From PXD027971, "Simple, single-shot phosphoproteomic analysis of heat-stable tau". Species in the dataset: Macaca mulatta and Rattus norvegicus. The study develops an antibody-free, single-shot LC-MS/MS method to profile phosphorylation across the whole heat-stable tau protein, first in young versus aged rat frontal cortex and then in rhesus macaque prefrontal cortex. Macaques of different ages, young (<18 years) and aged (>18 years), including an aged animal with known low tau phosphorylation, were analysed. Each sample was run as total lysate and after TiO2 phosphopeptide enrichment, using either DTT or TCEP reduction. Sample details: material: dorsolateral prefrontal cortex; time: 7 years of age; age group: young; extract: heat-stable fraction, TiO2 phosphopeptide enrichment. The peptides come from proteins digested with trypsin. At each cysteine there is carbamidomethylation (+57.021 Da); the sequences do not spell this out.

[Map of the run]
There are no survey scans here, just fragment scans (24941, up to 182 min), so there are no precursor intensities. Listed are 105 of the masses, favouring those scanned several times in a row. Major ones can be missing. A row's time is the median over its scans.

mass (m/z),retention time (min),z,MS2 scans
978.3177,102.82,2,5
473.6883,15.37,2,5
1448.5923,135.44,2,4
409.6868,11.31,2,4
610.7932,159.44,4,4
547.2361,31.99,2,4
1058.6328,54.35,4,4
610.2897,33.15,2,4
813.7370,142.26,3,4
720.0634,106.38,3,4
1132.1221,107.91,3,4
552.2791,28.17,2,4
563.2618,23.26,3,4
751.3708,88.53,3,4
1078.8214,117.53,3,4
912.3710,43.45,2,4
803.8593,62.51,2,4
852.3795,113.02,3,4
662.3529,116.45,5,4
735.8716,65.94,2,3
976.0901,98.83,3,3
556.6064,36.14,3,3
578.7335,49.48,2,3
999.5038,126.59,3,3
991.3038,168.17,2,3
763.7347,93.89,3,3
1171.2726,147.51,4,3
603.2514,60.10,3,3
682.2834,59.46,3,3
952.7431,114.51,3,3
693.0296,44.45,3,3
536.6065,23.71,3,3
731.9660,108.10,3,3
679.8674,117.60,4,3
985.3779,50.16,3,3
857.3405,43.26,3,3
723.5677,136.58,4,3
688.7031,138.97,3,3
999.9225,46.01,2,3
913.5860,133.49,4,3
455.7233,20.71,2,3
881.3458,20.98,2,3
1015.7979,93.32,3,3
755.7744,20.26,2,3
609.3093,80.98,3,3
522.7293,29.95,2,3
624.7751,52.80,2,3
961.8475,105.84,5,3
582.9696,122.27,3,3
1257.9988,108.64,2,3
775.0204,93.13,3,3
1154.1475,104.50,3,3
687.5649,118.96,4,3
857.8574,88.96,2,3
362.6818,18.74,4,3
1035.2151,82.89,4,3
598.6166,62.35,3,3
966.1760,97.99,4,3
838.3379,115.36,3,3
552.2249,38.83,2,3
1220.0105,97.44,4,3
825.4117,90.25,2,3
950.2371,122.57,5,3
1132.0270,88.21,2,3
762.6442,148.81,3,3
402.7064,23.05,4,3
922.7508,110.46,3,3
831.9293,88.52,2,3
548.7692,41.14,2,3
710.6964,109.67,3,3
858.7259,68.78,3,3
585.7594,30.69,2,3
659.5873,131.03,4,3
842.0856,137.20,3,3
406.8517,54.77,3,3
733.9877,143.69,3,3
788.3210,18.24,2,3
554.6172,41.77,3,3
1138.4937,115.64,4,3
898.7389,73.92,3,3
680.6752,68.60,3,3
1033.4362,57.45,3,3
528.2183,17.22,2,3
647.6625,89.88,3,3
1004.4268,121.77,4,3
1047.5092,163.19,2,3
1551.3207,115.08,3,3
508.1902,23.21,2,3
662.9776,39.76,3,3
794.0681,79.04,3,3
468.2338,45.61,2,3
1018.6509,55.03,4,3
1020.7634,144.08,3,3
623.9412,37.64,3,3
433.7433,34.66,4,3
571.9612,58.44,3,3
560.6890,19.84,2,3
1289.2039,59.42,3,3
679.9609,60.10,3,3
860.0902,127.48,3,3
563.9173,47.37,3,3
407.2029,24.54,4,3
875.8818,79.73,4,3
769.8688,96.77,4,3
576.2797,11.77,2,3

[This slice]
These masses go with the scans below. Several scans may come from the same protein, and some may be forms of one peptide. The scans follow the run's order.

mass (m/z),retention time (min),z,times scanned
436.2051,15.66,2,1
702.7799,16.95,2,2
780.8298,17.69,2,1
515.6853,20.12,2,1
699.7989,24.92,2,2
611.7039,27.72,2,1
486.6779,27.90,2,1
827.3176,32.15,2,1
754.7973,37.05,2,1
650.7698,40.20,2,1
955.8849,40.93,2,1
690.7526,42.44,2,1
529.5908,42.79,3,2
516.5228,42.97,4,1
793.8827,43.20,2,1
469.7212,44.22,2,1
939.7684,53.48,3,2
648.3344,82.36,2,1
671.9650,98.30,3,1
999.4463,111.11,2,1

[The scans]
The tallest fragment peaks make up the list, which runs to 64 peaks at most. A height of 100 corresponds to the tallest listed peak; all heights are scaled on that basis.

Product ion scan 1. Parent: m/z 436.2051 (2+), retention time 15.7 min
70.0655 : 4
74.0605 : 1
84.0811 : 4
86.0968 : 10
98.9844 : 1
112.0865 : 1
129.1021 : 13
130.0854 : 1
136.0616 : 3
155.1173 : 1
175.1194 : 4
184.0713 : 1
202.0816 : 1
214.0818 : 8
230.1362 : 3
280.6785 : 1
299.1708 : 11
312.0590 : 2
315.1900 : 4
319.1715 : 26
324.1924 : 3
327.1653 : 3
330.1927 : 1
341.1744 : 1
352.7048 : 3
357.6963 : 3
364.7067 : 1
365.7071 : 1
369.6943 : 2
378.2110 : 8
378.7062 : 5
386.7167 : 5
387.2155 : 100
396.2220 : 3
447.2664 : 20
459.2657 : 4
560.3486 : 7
Assignment: S(+79.97)GSIKGSR [medium]; alternatively SGS(+79.97)IKGSR [very low]
Localization is not certain.
What each peak is (first sequence): 84.0811 -> Imm-K-NH3; 86.0968 -> Imm-L/I; 112.0865 -> Imm-R-NH3; 175.1194 -> y1; 214.0818 -> b3-H3PO4; 280.6785 -> y5++; 312.0590 -> b3; 315.1900 -> y6-H2O++; 319.1715 -> y3; 324.1924 -> y6++; 327.1653 -> b4-H3PO4; 352.7048 -> y7++; 387.2155 -> p-H3PO4++; 447.2664 -> y4; 560.3486 -> y5

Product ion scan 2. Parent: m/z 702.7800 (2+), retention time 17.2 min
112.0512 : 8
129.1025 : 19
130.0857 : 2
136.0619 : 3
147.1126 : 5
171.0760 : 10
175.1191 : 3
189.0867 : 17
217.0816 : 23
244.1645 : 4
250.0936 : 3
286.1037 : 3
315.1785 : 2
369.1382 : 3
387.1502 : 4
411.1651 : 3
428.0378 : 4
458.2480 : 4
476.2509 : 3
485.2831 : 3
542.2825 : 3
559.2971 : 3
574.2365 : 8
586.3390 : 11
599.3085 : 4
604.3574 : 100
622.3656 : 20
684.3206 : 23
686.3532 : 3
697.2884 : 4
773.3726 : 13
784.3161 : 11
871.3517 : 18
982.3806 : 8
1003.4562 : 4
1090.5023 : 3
Assignment: TDSTESSGTQS(+79.97)PK [fairly high]
What each peak is: 129.1025 -> y1-H2O; 130.0857 -> y1-NH3; 147.1126 -> y1; 189.0867 -> a2; 217.0816 -> b2; 244.1645 -> y2; 286.1037 -> b3-H2O; 387.1502 -> b4-H2O; 411.1651 -> y3; 542.2825 -> y5-H3PO4; 599.3085 -> y6-H3PO4; 686.3532 -> y7-H3PO4; 697.2884 -> y6; 773.3726 -> y8-H3PO4; 784.3161 -> y7; 871.3517 -> y8; 982.3806 -> y9-H2O; 1003.4562 -> y10-H3PO4; 1090.5023 -> y11-H3PO4

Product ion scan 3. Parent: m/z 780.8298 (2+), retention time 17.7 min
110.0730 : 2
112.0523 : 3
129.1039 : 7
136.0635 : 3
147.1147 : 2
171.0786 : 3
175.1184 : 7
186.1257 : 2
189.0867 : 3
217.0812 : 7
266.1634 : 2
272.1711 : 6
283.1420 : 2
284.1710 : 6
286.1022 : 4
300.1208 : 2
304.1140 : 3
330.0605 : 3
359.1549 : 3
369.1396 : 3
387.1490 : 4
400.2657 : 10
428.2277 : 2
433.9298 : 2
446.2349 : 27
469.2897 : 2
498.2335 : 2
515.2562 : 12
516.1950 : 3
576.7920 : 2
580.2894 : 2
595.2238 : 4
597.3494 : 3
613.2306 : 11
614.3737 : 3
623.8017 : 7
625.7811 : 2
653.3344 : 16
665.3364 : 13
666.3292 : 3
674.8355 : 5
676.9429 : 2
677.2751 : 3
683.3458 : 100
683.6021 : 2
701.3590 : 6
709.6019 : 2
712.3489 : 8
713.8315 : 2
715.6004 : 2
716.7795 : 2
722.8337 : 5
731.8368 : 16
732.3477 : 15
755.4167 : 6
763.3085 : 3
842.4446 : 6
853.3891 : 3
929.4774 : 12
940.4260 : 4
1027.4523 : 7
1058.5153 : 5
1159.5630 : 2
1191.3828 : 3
Compared with scan 2, the neutral mass is about 156.10 Da heavier. Recurring here: that scan's b2. Shifted by that mass: that scan's y2 to 400.2657 (y3 here), y6 to 853.3891 (y7 here), y7 to 940.4260 (y8 here), y8 to 1027.4523 (y9 here).
Assignment: TDSTESSGTQS(+79.97)PKR [high]
What each peak is: 175.1184 -> y1; 189.0867 -> a2; 217.0812 -> b2; 286.1022 -> b3-H2O; 304.1140 -> b3; 387.1490 -> b4-H2O; 400.2657 -> y3; 469.2897 -> y4-H3PO4; 516.1950 -> b5-H2O; 580.2894 -> y11-H3PO4++; 597.3494 -> y5-H3PO4; 623.8017 -> y12-H3PO4++; 731.8368 -> p-H3PO4++; 755.4167 -> y7-H3PO4; 842.4446 -> y8-H3PO4; 853.3891 -> y7; 929.4774 -> y9-H3PO4; 940.4260 -> y8; 1027.4523 -> y9; 1058.5153 -> y10-H3PO4; 1159.5630 -> y11-H3PO4

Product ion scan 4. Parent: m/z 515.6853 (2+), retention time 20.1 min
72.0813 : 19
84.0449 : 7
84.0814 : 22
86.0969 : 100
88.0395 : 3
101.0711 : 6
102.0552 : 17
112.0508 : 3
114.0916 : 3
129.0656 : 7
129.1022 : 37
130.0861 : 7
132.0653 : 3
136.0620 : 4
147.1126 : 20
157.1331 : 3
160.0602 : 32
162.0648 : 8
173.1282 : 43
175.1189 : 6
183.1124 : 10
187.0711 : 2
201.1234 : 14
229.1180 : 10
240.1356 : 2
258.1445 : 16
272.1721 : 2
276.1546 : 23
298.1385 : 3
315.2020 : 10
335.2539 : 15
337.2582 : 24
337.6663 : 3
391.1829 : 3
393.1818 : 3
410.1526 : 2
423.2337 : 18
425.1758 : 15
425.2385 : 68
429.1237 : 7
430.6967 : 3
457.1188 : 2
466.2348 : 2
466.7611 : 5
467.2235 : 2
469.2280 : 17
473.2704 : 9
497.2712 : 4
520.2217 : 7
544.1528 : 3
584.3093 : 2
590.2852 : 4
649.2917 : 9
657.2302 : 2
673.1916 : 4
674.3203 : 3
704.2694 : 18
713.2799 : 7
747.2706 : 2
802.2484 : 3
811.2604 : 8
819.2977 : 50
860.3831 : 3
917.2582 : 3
Assignment: LDS(+79.97)DEDEK [high]
What each peak is: 84.0449 -> Imm-E-H2O; 84.0814 -> Imm-K-NH3; 86.0969 -> Imm-L/I; 88.0395 -> Imm-D; 102.0552 -> Imm-E; 129.1022 -> y1-H2O; 130.0861 -> y1-NH3; 147.1126 -> y1; 201.1234 -> a2; 229.1180 -> b2; 258.1445 -> y2-H2O; 276.1546 -> y2; 298.1385 -> b3-H3PO4; 391.1829 -> y3; 410.1526 -> y7-H3PO4++; 520.2217 -> y4; 657.2302 -> b6-H3PO4; 704.2694 -> y6-H3PO4; 802.2484 -> y6; 819.2977 -> y7-H3PO4

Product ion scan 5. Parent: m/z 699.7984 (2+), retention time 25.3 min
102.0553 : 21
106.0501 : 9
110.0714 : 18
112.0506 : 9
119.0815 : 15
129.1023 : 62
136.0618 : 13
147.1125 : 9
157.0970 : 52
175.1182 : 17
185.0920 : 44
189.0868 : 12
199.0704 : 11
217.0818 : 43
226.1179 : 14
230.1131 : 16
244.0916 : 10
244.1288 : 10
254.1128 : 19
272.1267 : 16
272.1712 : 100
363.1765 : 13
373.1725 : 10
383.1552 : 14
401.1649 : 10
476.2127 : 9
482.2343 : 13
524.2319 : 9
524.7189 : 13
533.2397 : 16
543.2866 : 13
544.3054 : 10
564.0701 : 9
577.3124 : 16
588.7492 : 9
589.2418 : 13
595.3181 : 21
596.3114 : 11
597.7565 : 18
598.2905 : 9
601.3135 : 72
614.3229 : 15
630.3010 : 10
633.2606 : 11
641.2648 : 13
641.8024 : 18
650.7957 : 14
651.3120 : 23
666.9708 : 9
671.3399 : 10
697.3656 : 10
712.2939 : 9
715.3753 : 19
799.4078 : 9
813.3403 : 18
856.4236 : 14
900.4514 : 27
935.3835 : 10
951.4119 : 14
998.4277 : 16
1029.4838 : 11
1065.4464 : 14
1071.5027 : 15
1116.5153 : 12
Assignment: SPSEGQTATTS(+79.97)PR [fairly high]
What each peak is: 102.0553 -> Imm-E; 157.0970 -> a2; 175.1182 -> y1; 185.0920 -> b2; 244.1288 -> a3; 254.1128 -> b3-H2O; 272.1267 -> b3; 272.1712 -> y2; 373.1725 -> a4; 383.1552 -> b4-H2O; 401.1649 -> b4; 543.2866 -> y5-H3PO4; 614.3229 -> y6-H3PO4; 641.2648 -> y5; 712.2939 -> y6; 715.3753 -> y7-H3PO4; 813.3403 -> y7; 900.4514 -> y9-H3PO4; 998.4277 -> y9; 1029.4838 -> y10-H3PO4; 1116.5153 -> y11-H3PO4

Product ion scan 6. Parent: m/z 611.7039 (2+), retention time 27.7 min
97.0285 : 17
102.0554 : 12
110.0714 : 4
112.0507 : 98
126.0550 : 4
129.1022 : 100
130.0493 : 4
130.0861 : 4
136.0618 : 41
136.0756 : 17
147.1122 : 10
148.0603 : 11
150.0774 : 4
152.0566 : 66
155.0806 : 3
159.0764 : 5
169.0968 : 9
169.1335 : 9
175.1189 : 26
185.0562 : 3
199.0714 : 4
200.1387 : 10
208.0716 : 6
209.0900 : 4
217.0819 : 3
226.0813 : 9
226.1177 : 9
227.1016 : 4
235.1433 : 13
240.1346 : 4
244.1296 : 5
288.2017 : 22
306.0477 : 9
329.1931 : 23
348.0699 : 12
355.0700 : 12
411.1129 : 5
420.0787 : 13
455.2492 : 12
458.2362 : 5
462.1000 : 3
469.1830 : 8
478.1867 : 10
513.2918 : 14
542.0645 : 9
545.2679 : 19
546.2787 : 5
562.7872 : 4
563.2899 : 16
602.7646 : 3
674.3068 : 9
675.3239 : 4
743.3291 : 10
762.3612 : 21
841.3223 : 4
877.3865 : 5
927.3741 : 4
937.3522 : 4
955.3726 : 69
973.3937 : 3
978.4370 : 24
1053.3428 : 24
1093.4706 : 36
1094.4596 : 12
Assignment: VS(+79.97)DS(+79.97)ESEGPR [fairly high]
What each peak is: 102.0554 -> Imm-E; 169.0968 -> b2-H3PO4; 175.1189 -> y1; 329.1931 -> y3; 458.2362 -> y4; 545.2679 -> y5; 674.3068 -> y6; 743.3291 -> y7-H3PO4

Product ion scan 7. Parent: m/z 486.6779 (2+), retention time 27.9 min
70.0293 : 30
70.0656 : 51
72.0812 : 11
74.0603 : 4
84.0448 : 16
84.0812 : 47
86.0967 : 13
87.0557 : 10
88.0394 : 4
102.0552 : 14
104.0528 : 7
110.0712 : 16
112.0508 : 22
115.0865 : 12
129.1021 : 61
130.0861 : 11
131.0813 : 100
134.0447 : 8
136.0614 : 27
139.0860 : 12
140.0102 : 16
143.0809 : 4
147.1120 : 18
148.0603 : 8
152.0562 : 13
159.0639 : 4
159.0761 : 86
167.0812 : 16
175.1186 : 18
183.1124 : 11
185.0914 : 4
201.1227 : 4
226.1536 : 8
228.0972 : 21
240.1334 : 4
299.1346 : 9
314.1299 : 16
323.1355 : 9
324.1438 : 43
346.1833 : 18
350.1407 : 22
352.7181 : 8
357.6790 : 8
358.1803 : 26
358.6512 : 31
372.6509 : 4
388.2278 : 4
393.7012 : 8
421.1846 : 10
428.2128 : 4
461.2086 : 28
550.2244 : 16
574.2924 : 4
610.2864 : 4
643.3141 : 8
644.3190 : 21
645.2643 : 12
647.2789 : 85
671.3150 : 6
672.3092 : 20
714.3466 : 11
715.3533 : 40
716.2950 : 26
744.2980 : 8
Assignment: SAS(+79.97)PERMD [high]
What each peak is: 70.0656 -> Imm-P; 84.0448 -> Imm-E-H2O; 88.0394 -> Imm-D; 102.0552 -> Imm-E; 104.0528 -> Imm-M; 131.0813 -> a2; 134.0447 -> y1; 159.0761 -> b2; 228.0972 -> b3-H3PO4; 324.1438 -> y5++; 358.6512 -> y6-H3PO4++; 421.1846 -> y3; 550.2244 -> y4; 610.2864 -> b6-H3PO4; 647.2789 -> y5; 716.2950 -> y6-H3PO4

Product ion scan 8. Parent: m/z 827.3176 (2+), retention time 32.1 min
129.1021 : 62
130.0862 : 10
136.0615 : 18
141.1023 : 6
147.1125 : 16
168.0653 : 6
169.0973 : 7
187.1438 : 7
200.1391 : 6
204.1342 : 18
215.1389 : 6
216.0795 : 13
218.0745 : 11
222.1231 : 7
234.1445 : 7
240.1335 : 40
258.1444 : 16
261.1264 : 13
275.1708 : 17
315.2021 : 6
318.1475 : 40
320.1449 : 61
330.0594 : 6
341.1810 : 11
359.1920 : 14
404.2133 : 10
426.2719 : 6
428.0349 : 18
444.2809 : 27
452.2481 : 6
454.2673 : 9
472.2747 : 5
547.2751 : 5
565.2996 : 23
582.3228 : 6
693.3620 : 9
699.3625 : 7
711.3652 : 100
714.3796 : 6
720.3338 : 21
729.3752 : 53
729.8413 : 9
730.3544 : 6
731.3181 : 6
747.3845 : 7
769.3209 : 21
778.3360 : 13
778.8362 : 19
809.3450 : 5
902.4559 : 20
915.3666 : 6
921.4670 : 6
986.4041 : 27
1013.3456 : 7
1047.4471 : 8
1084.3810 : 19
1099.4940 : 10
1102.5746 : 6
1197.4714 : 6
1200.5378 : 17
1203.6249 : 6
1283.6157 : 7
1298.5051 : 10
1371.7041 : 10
Assignment: EKTIAS(+79.97)DS(+79.97)EEEAGK [high]
What each peak is: 129.1021 -> y1-H2O; 130.0862 -> y1-NH3; 147.1125 -> y1; 204.1342 -> y2; 240.1335 -> b2-H2O; 258.1444 -> b2; 275.1708 -> y3; 341.1810 -> b3-H2O; 359.1920 -> b3; 404.2133 -> y4; 444.2809 -> a4; 454.2673 -> b4-H2O; 472.2747 -> b4; 731.3181 -> y7-H3PO4; 778.3360 -> p-H3PO4++; 778.8362 -> p-H3PO4++ iso1; 1013.3456 -> y9-H3PO4; 1084.3810 -> y10-H3PO4; 1197.4714 -> y11-H3PO4; 1298.5051 -> y12-H3PO4

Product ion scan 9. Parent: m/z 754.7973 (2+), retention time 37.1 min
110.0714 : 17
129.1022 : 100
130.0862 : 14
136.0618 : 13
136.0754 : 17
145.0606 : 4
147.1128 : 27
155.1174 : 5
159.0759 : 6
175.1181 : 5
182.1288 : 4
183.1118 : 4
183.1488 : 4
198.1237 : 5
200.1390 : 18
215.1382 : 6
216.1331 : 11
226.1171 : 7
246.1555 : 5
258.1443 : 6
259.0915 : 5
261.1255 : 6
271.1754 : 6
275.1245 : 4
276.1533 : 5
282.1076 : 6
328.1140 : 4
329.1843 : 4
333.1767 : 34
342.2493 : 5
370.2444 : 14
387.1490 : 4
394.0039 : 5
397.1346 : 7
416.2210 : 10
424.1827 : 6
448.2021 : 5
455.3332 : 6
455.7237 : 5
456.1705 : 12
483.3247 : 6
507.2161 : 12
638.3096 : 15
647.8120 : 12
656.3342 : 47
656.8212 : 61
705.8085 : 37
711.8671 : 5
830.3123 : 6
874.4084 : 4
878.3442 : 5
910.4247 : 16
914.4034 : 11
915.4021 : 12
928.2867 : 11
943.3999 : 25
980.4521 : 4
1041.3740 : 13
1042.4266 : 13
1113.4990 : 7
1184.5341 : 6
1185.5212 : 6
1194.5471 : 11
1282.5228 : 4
Assignment: KAAVLS(+79.97)DS(+79.97)EDGEK [high]
What each peak is: 129.1022 -> y1-H2O; 130.0862 -> y1-NH3; 147.1128 -> y1; 182.1288 -> b2-H2O; 183.1118 -> b2-NH3; 200.1390 -> b2; 258.1443 -> y2-H2O; 271.1754 -> b3; 276.1533 -> y2; 333.1767 -> y3; 342.2493 -> a4; 370.2444 -> b4; 448.2021 -> y4; 455.3332 -> a5; 483.3247 -> b5; 705.8085 -> p-H3PO4++; 928.2867 -> y8-H3PO4; 1041.3740 -> y9-H3PO4; 1282.5228 -> y12-H3PO4

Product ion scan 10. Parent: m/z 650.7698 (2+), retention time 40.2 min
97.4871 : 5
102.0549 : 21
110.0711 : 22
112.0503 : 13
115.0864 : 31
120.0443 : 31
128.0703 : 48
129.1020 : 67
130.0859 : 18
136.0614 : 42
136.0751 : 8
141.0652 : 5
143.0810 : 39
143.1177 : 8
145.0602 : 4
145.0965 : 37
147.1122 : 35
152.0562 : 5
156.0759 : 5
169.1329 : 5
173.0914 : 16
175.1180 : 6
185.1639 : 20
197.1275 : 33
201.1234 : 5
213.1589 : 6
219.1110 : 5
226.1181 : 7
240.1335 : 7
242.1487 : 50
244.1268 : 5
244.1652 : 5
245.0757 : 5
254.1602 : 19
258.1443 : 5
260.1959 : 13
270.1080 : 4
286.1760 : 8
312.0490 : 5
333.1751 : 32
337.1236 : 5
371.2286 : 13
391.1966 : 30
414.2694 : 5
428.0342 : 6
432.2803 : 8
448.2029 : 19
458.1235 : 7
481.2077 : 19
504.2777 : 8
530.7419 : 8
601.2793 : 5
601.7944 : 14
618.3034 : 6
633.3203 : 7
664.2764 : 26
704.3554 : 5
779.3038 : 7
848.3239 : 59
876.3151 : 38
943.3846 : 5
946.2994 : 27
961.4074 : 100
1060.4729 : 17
Compared with scan 9, the neutral mass is about 208.05 Da lighter. The peaks in common include scan 9's y1, y3 and y4.
Assignment: AAVLS(+79.97)DSEDGEK [high]
What each peak is: 102.0549 -> Imm-E; 115.0864 -> a2; 129.1020 -> y1-H2O; 130.0859 -> y1-NH3; 143.0810 -> b2; 147.1122 -> y1; 185.1639 -> internal VL-CO; 213.1589 -> internal VL; 242.1487 -> b3; 245.0757 -> internal ED; 258.1443 -> y2-H2O; 333.1751 -> y3; 448.2029 -> y4; 481.2077 -> y9-H3PO4++; 530.7419 -> y10-H3PO4++; 664.2764 -> y6; 779.3038 -> y7; 848.3239 -> y8-H3PO4; 946.2994 -> y8; 961.4074 -> y9-H3PO4; 1060.4729 -> y10-H3PO4

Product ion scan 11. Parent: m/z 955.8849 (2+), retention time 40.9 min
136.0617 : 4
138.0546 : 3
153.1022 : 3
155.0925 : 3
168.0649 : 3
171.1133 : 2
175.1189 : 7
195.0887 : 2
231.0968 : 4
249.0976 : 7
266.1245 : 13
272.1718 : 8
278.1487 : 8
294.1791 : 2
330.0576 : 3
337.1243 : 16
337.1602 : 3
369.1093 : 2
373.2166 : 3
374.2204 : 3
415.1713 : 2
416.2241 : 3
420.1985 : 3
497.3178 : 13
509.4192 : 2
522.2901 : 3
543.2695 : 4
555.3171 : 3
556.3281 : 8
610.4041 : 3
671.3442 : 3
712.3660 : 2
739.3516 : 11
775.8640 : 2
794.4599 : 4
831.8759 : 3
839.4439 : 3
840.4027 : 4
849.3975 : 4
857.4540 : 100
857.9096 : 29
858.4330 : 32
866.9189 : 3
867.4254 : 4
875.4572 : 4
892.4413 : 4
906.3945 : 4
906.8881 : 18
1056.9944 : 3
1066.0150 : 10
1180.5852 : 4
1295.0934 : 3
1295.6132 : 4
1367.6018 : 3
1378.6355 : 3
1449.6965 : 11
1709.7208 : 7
Assignment: HQAT(+79.97)DS(+79.97)ENEELPKPR [high]
What each peak is: 175.1189 -> y1; 249.0976 -> b2-NH3; 266.1245 -> b2; 272.1718 -> y2; 337.1602 -> b3; 420.1985 -> b4-H3PO4; 497.3178 -> y4; 610.4041 -> y5; 1180.5852 -> y10-H3PO4; 1295.6132 -> y11-H3PO4

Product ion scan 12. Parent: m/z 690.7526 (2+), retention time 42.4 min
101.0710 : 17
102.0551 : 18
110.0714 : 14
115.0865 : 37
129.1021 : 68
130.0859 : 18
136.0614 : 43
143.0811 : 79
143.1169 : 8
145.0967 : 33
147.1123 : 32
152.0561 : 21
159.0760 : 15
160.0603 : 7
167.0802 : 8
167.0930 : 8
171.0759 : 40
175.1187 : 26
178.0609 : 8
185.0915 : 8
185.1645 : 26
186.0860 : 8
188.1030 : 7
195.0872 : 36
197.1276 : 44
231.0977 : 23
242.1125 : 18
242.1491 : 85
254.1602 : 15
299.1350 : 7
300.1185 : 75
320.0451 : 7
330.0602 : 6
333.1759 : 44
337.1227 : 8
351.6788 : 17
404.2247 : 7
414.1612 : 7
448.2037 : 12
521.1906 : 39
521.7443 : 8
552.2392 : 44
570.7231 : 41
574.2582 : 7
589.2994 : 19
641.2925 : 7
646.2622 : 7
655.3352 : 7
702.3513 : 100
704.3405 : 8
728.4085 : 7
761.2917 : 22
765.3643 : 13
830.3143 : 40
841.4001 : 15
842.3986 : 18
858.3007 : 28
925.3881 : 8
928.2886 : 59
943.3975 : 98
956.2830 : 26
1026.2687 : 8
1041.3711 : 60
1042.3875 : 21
Relative to scan 10, the neutral mass is about 79.97 Da heavier. The peaks in common include that scan's b2, b3, y1, y3 and y4. Moved by the same mass: scan 10's y8 to 1026.2687.
Assignment: AAVLS(+79.97)DS(+79.97)EDGEK [high]
What each peak is: 102.0551 -> Imm-E; 115.0865 -> a2; 129.1021 -> y1-H2O; 130.0859 -> y1-NH3; 143.0811 -> b2; 147.1123 -> y1; 242.1491 -> b3; 333.1759 -> y3; 448.2037 -> y4; 521.1906 -> y9-H3PO4++; 570.7231 -> y10-H3PO4++; 646.2622 -> y6-H3PO4; 761.2917 -> y7-H3PO4; 928.2886 -> y8-H3PO4; 1026.2687 -> y8; 1041.3711 -> y9-H3PO4

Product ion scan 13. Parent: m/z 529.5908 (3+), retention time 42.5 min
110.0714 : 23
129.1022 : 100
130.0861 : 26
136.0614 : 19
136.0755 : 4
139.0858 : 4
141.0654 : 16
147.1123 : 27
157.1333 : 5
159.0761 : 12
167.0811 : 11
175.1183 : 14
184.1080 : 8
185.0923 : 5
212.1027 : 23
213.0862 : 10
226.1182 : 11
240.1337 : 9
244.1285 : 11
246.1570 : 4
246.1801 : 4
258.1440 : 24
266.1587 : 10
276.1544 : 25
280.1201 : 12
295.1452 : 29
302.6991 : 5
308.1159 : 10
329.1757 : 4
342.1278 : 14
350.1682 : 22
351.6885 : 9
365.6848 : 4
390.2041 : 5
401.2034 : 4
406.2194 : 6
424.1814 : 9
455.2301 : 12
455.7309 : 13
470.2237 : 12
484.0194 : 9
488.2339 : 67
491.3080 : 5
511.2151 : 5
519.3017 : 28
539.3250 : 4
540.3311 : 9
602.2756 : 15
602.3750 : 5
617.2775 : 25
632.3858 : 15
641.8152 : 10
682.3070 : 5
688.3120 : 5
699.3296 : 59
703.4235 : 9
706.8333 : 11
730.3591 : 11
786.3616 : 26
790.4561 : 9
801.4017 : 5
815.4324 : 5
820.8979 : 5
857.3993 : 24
Assignment: KHS(+79.97)AILASPNPDEK [high]
What each peak is: 110.0714 -> Imm-H; 129.1022 -> y1-H2O; 130.0861 -> y1-NH3; 141.0654 -> internal AS-H2O; 147.1123 -> y1; 159.0761 -> internal AS; 167.0811 -> internal SP-H2O; 184.1080 -> internal PN-CO; 185.0923 -> internal SP; 212.1027 -> internal PN; 213.0862 -> internal PD; 258.1440 -> y2-H2O; 266.1587 -> b2; 276.1544 -> y2; 342.1278 -> internal PDE; 350.1682 -> y6++; 365.6848 -> b6++; 401.2034 -> b7++; 406.2194 -> b4-H3PO4; 424.1814 -> internal PNPD; 470.2237 -> y4-H2O; 488.2339 -> y4; 519.3017 -> b5-H3PO4; 602.2756 -> y5; 617.2775 -> b5; 632.3858 -> b6-H3PO4; 682.3070 -> y6-NH3; 699.3296 -> y6; 703.4235 -> b7-H3PO4; 730.3591 -> b6; 786.3616 -> y7; 790.4561 -> b8-H3PO4; 801.4017 -> b7; 857.3993 -> y8

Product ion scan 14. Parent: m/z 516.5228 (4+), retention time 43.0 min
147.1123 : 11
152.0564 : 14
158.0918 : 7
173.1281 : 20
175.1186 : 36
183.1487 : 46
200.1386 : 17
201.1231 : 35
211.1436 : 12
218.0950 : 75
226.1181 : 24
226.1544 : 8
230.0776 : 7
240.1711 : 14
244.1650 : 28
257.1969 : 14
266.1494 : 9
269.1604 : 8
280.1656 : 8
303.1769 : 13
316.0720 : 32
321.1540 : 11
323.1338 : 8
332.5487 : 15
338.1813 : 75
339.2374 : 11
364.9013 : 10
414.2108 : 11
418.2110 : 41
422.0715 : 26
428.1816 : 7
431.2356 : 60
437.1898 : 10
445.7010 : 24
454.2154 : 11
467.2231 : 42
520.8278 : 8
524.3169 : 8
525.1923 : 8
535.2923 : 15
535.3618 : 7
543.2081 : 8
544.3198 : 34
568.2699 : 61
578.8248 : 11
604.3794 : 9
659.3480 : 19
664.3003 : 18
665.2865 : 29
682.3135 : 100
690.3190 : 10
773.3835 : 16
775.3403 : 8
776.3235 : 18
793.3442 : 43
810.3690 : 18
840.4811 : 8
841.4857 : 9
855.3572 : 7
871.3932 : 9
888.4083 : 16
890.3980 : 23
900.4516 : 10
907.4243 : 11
Assignment: KKPTS(+79.97)PVKPIPQNTEYR [fairly high]; alternatively KKPT(+79.97)SPVKPIPQNTEYR [very low]
Localization is not certain.
What each peak is (first sequence): 158.0918 -> y1-NH3; 175.1186 -> y1; 183.1487 -> internal PI-CO; 211.1436 -> internal PI; 226.1181 -> internal PQ; 226.1544 -> internal KP; 240.1711 -> b2-NH3; 257.1969 -> b2; 321.1540 -> y2-NH3; 338.1813 -> y2; 339.2374 -> internal KPI; 445.7010 -> y7-NH3++; 454.2154 -> y7++; 467.2231 -> y3; 524.3169 -> b5-H3PO4; 535.3618 -> internal PVKPI; 568.2699 -> y4; 578.8248 -> b10++; 664.3003 -> y5-H2O; 665.2865 -> y5-NH3; 682.3135 -> y5; 690.3190 -> internal PTS(+79.97)PVK; 793.3442 -> y6-NH3; 810.3690 -> y6; 890.3980 -> y7-NH3; 907.4243 -> y7

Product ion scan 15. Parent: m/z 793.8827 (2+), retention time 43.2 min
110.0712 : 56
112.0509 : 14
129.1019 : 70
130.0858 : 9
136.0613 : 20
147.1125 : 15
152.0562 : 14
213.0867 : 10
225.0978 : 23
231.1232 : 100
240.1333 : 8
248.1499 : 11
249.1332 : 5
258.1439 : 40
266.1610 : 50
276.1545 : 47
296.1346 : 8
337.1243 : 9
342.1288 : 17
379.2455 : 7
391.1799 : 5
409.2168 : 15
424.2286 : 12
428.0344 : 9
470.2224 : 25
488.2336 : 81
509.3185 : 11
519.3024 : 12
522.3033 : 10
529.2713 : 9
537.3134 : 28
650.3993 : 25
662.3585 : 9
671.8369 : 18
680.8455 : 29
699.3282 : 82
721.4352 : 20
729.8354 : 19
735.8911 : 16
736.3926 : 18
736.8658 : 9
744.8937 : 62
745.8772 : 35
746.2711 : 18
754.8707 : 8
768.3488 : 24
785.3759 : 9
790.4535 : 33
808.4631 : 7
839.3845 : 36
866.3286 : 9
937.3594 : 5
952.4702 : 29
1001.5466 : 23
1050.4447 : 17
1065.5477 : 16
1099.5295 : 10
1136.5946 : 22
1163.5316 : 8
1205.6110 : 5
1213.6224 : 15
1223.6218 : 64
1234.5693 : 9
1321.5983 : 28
The same neutral mass as scan 13, in a different charge state. A modification may sit on another residue here, which would move the fragments between the two sites. Recurring here: scan 13's b2, y1, y2, y4 and y6.
Assignment: KHSAILAS(+79.97)PNPDEK [high]
What each peak is: 110.0712 -> Imm-H; 129.1019 -> y1-H2O; 130.0858 -> y1-NH3; 147.1125 -> y1; 213.0867 -> internal PD; 225.0978 -> internal HS; 248.1499 -> b2-H2O; 249.1332 -> b2-NH3; 258.1439 -> y2-H2O; 266.1610 -> b2; 276.1545 -> y2; 296.1346 -> internal HSA; 342.1288 -> internal PDE; 391.1799 -> y3; 409.2168 -> internal HSAI; 424.2286 -> b4; 470.2224 -> y4-H2O; 488.2336 -> y4; 509.3185 -> a5; 519.3024 -> b5-H2O; 537.3134 -> b5; 650.3993 -> b6; 671.8369 -> b13-H3PO4++; 680.8455 -> y13-H3PO4++; 699.3282 -> y6; 721.4352 -> b7; 729.8354 -> y13++; 744.8937 -> p-H3PO4++; 768.3488 -> y7-H3PO4; 785.3759 -> p-NH3++; 790.4535 -> b8-H3PO4; 839.3845 -> y8-H3PO4; 866.3286 -> y7; 937.3594 -> y8; 952.4702 -> y9-H3PO4; 1001.5466 -> b10-H3PO4; 1050.4447 -> y9; 1065.5477 -> y10-H3PO4; 1099.5295 -> b10; 1136.5946 -> y11-H3PO4; 1163.5316 -> y10; 1213.6224 -> b12-H3PO4; 1223.6218 -> y12-H3PO4; 1234.5693 -> y11; 1321.5983 -> y12

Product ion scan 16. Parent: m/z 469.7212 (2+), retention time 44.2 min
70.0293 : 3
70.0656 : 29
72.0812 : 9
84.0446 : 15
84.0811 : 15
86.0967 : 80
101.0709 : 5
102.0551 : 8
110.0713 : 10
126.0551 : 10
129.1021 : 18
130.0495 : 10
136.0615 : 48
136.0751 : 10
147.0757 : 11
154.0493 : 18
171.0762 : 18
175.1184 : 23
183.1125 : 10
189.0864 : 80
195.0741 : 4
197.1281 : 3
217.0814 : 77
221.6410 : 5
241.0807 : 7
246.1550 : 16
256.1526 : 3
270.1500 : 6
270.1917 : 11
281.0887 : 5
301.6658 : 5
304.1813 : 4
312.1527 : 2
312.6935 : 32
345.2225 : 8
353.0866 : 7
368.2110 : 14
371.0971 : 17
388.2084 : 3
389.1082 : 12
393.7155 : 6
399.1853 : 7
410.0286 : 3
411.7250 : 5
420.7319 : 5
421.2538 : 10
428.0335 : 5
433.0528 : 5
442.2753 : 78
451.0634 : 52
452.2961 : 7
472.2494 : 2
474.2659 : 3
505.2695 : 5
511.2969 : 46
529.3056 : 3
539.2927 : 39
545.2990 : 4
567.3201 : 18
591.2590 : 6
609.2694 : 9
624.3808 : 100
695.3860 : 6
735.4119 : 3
Assignment: SELS(+79.97)PVAR [high]
What each peak is: 70.0656 -> Imm-P; 72.0812 -> Imm-V; 84.0446 -> Imm-E-H2O; 86.0967 -> Imm-L/I; 102.0551 -> Imm-E; 175.1184 -> y1; 189.0864 -> a2; 197.1281 -> internal PV; 217.0814 -> b2; 221.6410 -> y4++; 246.1550 -> y2; 256.1526 -> y5-H3PO4++; 281.0887 -> internal LS(+79.97); 312.1527 -> b3-H2O; 312.6935 -> y6-H3PO4++; 345.2225 -> y3; 399.1853 -> b4-H3PO4; 420.7319 -> p-H3PO4++; 442.2753 -> y4; 511.2969 -> y5-H3PO4; 591.2590 -> y5-H2O; 609.2694 -> y5; 624.3808 -> y6-H3PO4

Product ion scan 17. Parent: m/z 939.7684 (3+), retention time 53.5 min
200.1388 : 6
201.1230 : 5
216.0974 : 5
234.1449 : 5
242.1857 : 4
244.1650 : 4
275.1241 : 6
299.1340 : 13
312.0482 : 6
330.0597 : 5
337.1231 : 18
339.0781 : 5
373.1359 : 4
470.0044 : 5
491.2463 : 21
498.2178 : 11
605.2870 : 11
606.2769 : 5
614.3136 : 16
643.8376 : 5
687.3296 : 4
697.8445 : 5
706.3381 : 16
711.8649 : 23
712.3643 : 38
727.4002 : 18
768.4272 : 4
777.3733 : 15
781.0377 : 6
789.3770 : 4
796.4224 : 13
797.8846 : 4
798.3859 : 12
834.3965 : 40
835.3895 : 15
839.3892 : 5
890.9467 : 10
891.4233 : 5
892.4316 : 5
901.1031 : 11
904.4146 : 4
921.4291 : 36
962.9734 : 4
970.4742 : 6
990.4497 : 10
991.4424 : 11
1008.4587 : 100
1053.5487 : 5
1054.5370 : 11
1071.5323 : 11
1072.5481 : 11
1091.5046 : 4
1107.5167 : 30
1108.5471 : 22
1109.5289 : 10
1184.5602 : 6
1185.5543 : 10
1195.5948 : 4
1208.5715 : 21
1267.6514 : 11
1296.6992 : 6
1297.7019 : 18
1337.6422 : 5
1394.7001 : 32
Assignment: IKENEIS(+79.97)PTNSTSQTVSSGATNGAESK [fairly high]
What each peak is: 201.1230 -> internal TV; 216.0974 -> internal TN; 234.1449 -> y2; 242.1857 -> b2; 373.1359 -> internal ENE; 491.2463 -> y5; 605.2870 -> y6; 614.3136 -> b5; 706.3381 -> y7; 727.4002 -> b6; 777.3733 -> y8; 796.4224 -> b7-H3PO4; 834.3965 -> y9; 921.4291 -> y10; 990.4497 -> y11-H2O; 991.4424 -> b8; 1008.4587 -> y11; 1107.5167 -> y12; 1108.5471 -> b10-H3PO4; 1195.5948 -> b11-H3PO4; 1208.5715 -> y13

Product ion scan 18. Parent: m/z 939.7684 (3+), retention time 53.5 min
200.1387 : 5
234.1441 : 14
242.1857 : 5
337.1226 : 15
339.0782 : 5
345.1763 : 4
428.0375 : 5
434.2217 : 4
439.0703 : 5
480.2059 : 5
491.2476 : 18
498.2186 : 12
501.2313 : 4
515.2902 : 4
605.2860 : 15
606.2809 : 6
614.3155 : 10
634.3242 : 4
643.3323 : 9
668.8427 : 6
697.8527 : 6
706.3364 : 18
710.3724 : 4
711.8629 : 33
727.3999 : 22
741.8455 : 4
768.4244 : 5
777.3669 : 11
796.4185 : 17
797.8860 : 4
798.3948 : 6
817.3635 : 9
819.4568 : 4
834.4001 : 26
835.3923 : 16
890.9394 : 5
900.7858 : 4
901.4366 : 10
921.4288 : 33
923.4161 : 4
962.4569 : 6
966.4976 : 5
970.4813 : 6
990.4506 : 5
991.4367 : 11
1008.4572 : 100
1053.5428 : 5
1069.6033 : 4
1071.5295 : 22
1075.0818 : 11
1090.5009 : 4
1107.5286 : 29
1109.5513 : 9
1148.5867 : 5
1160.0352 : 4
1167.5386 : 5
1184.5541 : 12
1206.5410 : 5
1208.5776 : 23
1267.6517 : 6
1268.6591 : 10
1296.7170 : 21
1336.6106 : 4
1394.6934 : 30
The same precursor as scan 17 and at about the same time. Shared peaks include that scan's y6, y7, y8, y9, y10, y11, y12 and y13.
Assignment: IKENEIS(+79.97)PTNSTSQTVSSGATNGAESK [fairly high]
What each peak is: 234.1441 -> y2; 242.1857 -> b2; 345.1763 -> y3-H2O; 434.2217 -> y4; 491.2476 -> y5; 501.2313 -> internal KENE; 605.2860 -> y6; 614.3155 -> b5; 706.3364 -> y7; 710.3724 -> b6-NH3; 727.3999 -> b6; 777.3669 -> y8; 796.4185 -> b7-H3PO4; 817.3635 -> y9-NH3; 834.4001 -> y9; 921.4288 -> y10; 962.4569 -> y20++; 990.4506 -> y11-H2O; 991.4367 -> b8; 1008.4572 -> y11; 1090.5009 -> y12-NH3; 1107.5286 -> y12; 1206.5410 -> b10; 1208.5776 -> y13; 1336.6106 -> y14

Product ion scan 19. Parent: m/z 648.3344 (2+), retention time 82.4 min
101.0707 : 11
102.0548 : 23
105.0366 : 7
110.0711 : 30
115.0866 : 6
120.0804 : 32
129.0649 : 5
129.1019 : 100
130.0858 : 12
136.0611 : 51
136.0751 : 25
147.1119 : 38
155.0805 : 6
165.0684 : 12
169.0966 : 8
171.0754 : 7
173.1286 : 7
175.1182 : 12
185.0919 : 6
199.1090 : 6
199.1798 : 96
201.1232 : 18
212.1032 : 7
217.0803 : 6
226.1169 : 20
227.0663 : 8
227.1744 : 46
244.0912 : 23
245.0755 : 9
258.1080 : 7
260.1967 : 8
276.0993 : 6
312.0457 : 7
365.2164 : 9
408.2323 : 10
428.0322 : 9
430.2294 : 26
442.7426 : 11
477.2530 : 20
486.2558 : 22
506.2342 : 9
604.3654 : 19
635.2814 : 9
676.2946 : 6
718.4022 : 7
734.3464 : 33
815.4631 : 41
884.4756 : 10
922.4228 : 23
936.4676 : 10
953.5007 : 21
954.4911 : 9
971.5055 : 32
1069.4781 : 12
Assignment: LLSS(+79.97)PNSASVLK [high]
What each peak is: 129.1019 -> y1-H2O; 130.0858 -> y1-NH3; 147.1119 -> y1; 199.1798 -> a2; 227.1744 -> b2; 260.1967 -> y2; 408.2323 -> y8++; 442.7426 -> y9-H3PO4++; 486.2558 -> y10-H3PO4++; 604.3654 -> y6; 718.4022 -> y7; 815.4631 -> y8; 884.4756 -> y9-H3PO4; 971.5055 -> y10-H3PO4; 1069.4781 -> y10

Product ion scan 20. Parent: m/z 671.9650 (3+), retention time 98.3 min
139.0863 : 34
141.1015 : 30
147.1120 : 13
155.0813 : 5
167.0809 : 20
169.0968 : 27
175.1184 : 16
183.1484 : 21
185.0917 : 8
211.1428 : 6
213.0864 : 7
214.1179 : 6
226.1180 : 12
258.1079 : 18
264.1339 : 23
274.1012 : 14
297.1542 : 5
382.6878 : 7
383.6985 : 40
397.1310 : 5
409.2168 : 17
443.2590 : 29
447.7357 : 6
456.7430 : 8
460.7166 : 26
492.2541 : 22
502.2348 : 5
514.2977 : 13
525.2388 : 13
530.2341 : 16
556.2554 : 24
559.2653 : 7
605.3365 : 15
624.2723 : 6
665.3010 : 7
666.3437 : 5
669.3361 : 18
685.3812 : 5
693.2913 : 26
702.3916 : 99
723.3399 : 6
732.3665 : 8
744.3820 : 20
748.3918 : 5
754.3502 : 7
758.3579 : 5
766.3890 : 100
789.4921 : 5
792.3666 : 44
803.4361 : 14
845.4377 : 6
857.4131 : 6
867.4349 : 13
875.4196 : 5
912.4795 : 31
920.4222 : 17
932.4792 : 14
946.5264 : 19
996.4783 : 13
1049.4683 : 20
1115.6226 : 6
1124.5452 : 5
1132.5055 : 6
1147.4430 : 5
Assignment: S(+79.97)PPEHYVQETPLM(+15.99)FSR [high]
What each peak is: 167.0809 -> b2-H3PO4; 175.1184 -> y1; 183.1484 -> internal PL-CO; 211.1428 -> internal PL; 258.1079 -> internal QE; 264.1339 -> b3-H3PO4; 383.6985 -> y6++; 409.2168 -> y3; 460.7166 -> b8-H3PO4++; 492.2541 -> y4-CH4SO; 525.2388 -> b9-H3PO4++; 530.2341 -> b5-H3PO4; 556.2554 -> y4; 605.3365 -> y5-CH4SO; 624.2723 -> internal PPEHY; 669.3361 -> y5; 693.2913 -> b6-H3PO4; 702.3916 -> y6-CH4SO; 723.3399 -> internal PPEHYV; 754.3502 -> b13-H3PO4++; 766.3890 -> y6; 792.3666 -> b7-H3PO4; 803.4361 -> y7-CH4SO; 867.4349 -> y7; 875.4196 -> y14++; 920.4222 -> b8-H3PO4; 932.4792 -> y8-CH4SO; 996.4783 -> y8; 1049.4683 -> b9-H3PO4; 1124.5452 -> y9; 1147.4430 -> b9

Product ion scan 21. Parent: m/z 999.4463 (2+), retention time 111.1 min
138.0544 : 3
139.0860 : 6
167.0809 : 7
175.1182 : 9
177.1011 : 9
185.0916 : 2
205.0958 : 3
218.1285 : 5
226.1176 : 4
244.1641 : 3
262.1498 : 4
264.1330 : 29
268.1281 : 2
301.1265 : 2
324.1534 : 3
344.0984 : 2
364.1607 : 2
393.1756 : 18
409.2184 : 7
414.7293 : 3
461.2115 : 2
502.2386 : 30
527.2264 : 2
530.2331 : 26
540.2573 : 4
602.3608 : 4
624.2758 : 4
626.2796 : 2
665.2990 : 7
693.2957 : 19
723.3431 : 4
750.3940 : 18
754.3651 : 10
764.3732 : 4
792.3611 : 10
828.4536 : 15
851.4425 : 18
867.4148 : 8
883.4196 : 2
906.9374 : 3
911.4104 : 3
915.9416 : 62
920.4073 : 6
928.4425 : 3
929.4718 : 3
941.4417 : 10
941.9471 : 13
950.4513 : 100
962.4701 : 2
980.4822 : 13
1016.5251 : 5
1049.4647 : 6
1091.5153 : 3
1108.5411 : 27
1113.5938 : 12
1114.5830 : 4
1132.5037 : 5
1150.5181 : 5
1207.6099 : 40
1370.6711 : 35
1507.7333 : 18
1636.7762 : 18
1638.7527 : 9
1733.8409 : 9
Relative to scan 20, this peptide measures about 16.00 Da lighter. The peaks in common include scan 20's y1 and y3. Shifted by that mass: that scan's y4 to 540.2573, y6 to 750.3940, y7 to 851.4425, y8 to 980.4822, y9 to 1108.5411.
Assignment: S(+79.97)PPEHYVQETPLMFSR [high]
What each peak is: 167.0809 -> b2-H3PO4; 175.1182 -> y1; 262.1498 -> y2; 264.1330 -> b3-H3PO4; 301.1265 -> internal HY; 324.1534 -> internal PPE; 344.0984 -> b3-H2O; 364.1607 -> internal PEH; 393.1756 -> b4-H3PO4; 409.2184 -> y3; 461.2115 -> internal PPEH; 527.2264 -> internal PEHY; 530.2331 -> b5-H3PO4; 540.2573 -> y4; 624.2758 -> internal PPEHY; 693.2957 -> b6-H3PO4; 723.3431 -> internal PPEHYV; 750.3940 -> y6; 754.3651 -> y12++; 792.3611 -> b7-H3PO4; 851.4425 -> y7; 867.4148 -> y14++; 906.9374 -> y15-H2O++; 915.9416 -> y15++; 950.4513 -> p-H3PO4++; 962.4701 -> y8-H2O; 980.4822 -> y8; 1049.4647 -> b9-H3PO4; 1091.5153 -> y9-NH3; 1108.5411 -> y9; 1150.5181 -> b10-H3PO4; 1207.6099 -> y10; 1370.6711 -> y11; 1507.7333 -> y12; 1636.7762 -> y13; 1638.7527 -> b14-H3PO4

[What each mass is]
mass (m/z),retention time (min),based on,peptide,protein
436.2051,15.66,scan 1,S(+79.97)GSIKGSR (site uncertain),SRSF7
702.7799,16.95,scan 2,TDSTESSGTQS(+79.97)PK,Adenomatous polyposis coli protein (G7MVJ3)
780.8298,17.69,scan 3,TDSTESSGTQS(+79.97)PKR,Adenomatous polyposis coli protein (G7MVJ3)
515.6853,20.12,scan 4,LDS(+79.97)DEDEK,IWS1
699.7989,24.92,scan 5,SPSEGQTATTS(+79.97)PR,Adenomatous polyposis coli protein (G7MVJ3)
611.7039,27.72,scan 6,VS(+79.97)DS(+79.97)ESEGPR,IWS1
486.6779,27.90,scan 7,SAS(+79.97)PERMD,SRSF7
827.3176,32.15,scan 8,EKTIAS(+79.97)DS(+79.97)EEEAGK,IWS1
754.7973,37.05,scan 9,KAAVLS(+79.97)DS(+79.97)EDGEK,IWS1
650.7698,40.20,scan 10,AAVLS(+79.97)DSEDGEK,IWS1
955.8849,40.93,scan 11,HQAT(+79.97)DS(+79.97)ENEELPKPR,IWS1
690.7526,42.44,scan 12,AAVLS(+79.97)DS(+79.97)EDGEK,IWS1
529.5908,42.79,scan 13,KHS(+79.97)AILASPNPDEK,Stx1a
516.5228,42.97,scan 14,KKPTS(+79.97)PVKPIPQNTEYR (site uncertain),Adenomatous polyposis coli protein (G7MVJ3)
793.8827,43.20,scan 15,KHSAILAS(+79.97)PNPDEK,Stx1a
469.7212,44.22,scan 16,SELS(+79.97)PVAR,Adenomatous polyposis coli protein (G7MVJ3)
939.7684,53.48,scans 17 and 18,IKENEIS(+79.97)PTNSTSQTVSSGATNGAESK,Adenomatous polyposis coli protein (G7MVJ3)
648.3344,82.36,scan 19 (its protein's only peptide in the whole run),LLSS(+79.97)PNSASVLK,NPAS3 (rests on one peptide)
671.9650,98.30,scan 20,S(+79.97)PPEHYVQETPLM(+15.99)FSR,Adenomatous polyposis coli protein (G7MVJ3)
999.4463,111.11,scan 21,S(+79.97)PPEHYVQETPLMFSR,Adenomatous polyposis coli protein (G7MVJ3)

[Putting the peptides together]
- Scans 1 and 7: 2 peptides of Serine/arginine-rich splicing factor 7 (SRSF7, F7GQT1). These scans cover residues 272-279 and 322-329 of its 329 residues.
- Scans 2, 3, 5, 14, 16, 17, 18, 20 and 21: 7 peptides of Adenomatous polyposis coli protein (EGK_16751, G7MVJ3). These scans cover residues 1465-1480, 1864-1880, 2355-2367, 2375-2382, 2710-2736 and 2914-2927 of its 2937 residues.
- Scans 4, 6, 8, 9, 10, 11 and 12: 6 peptides of Protein IWS1 homolog (IWS1, G7NB48). These scans cover residues 258-272, 299-308, 375-382, 393-405 and 433-446 of its 819 residues.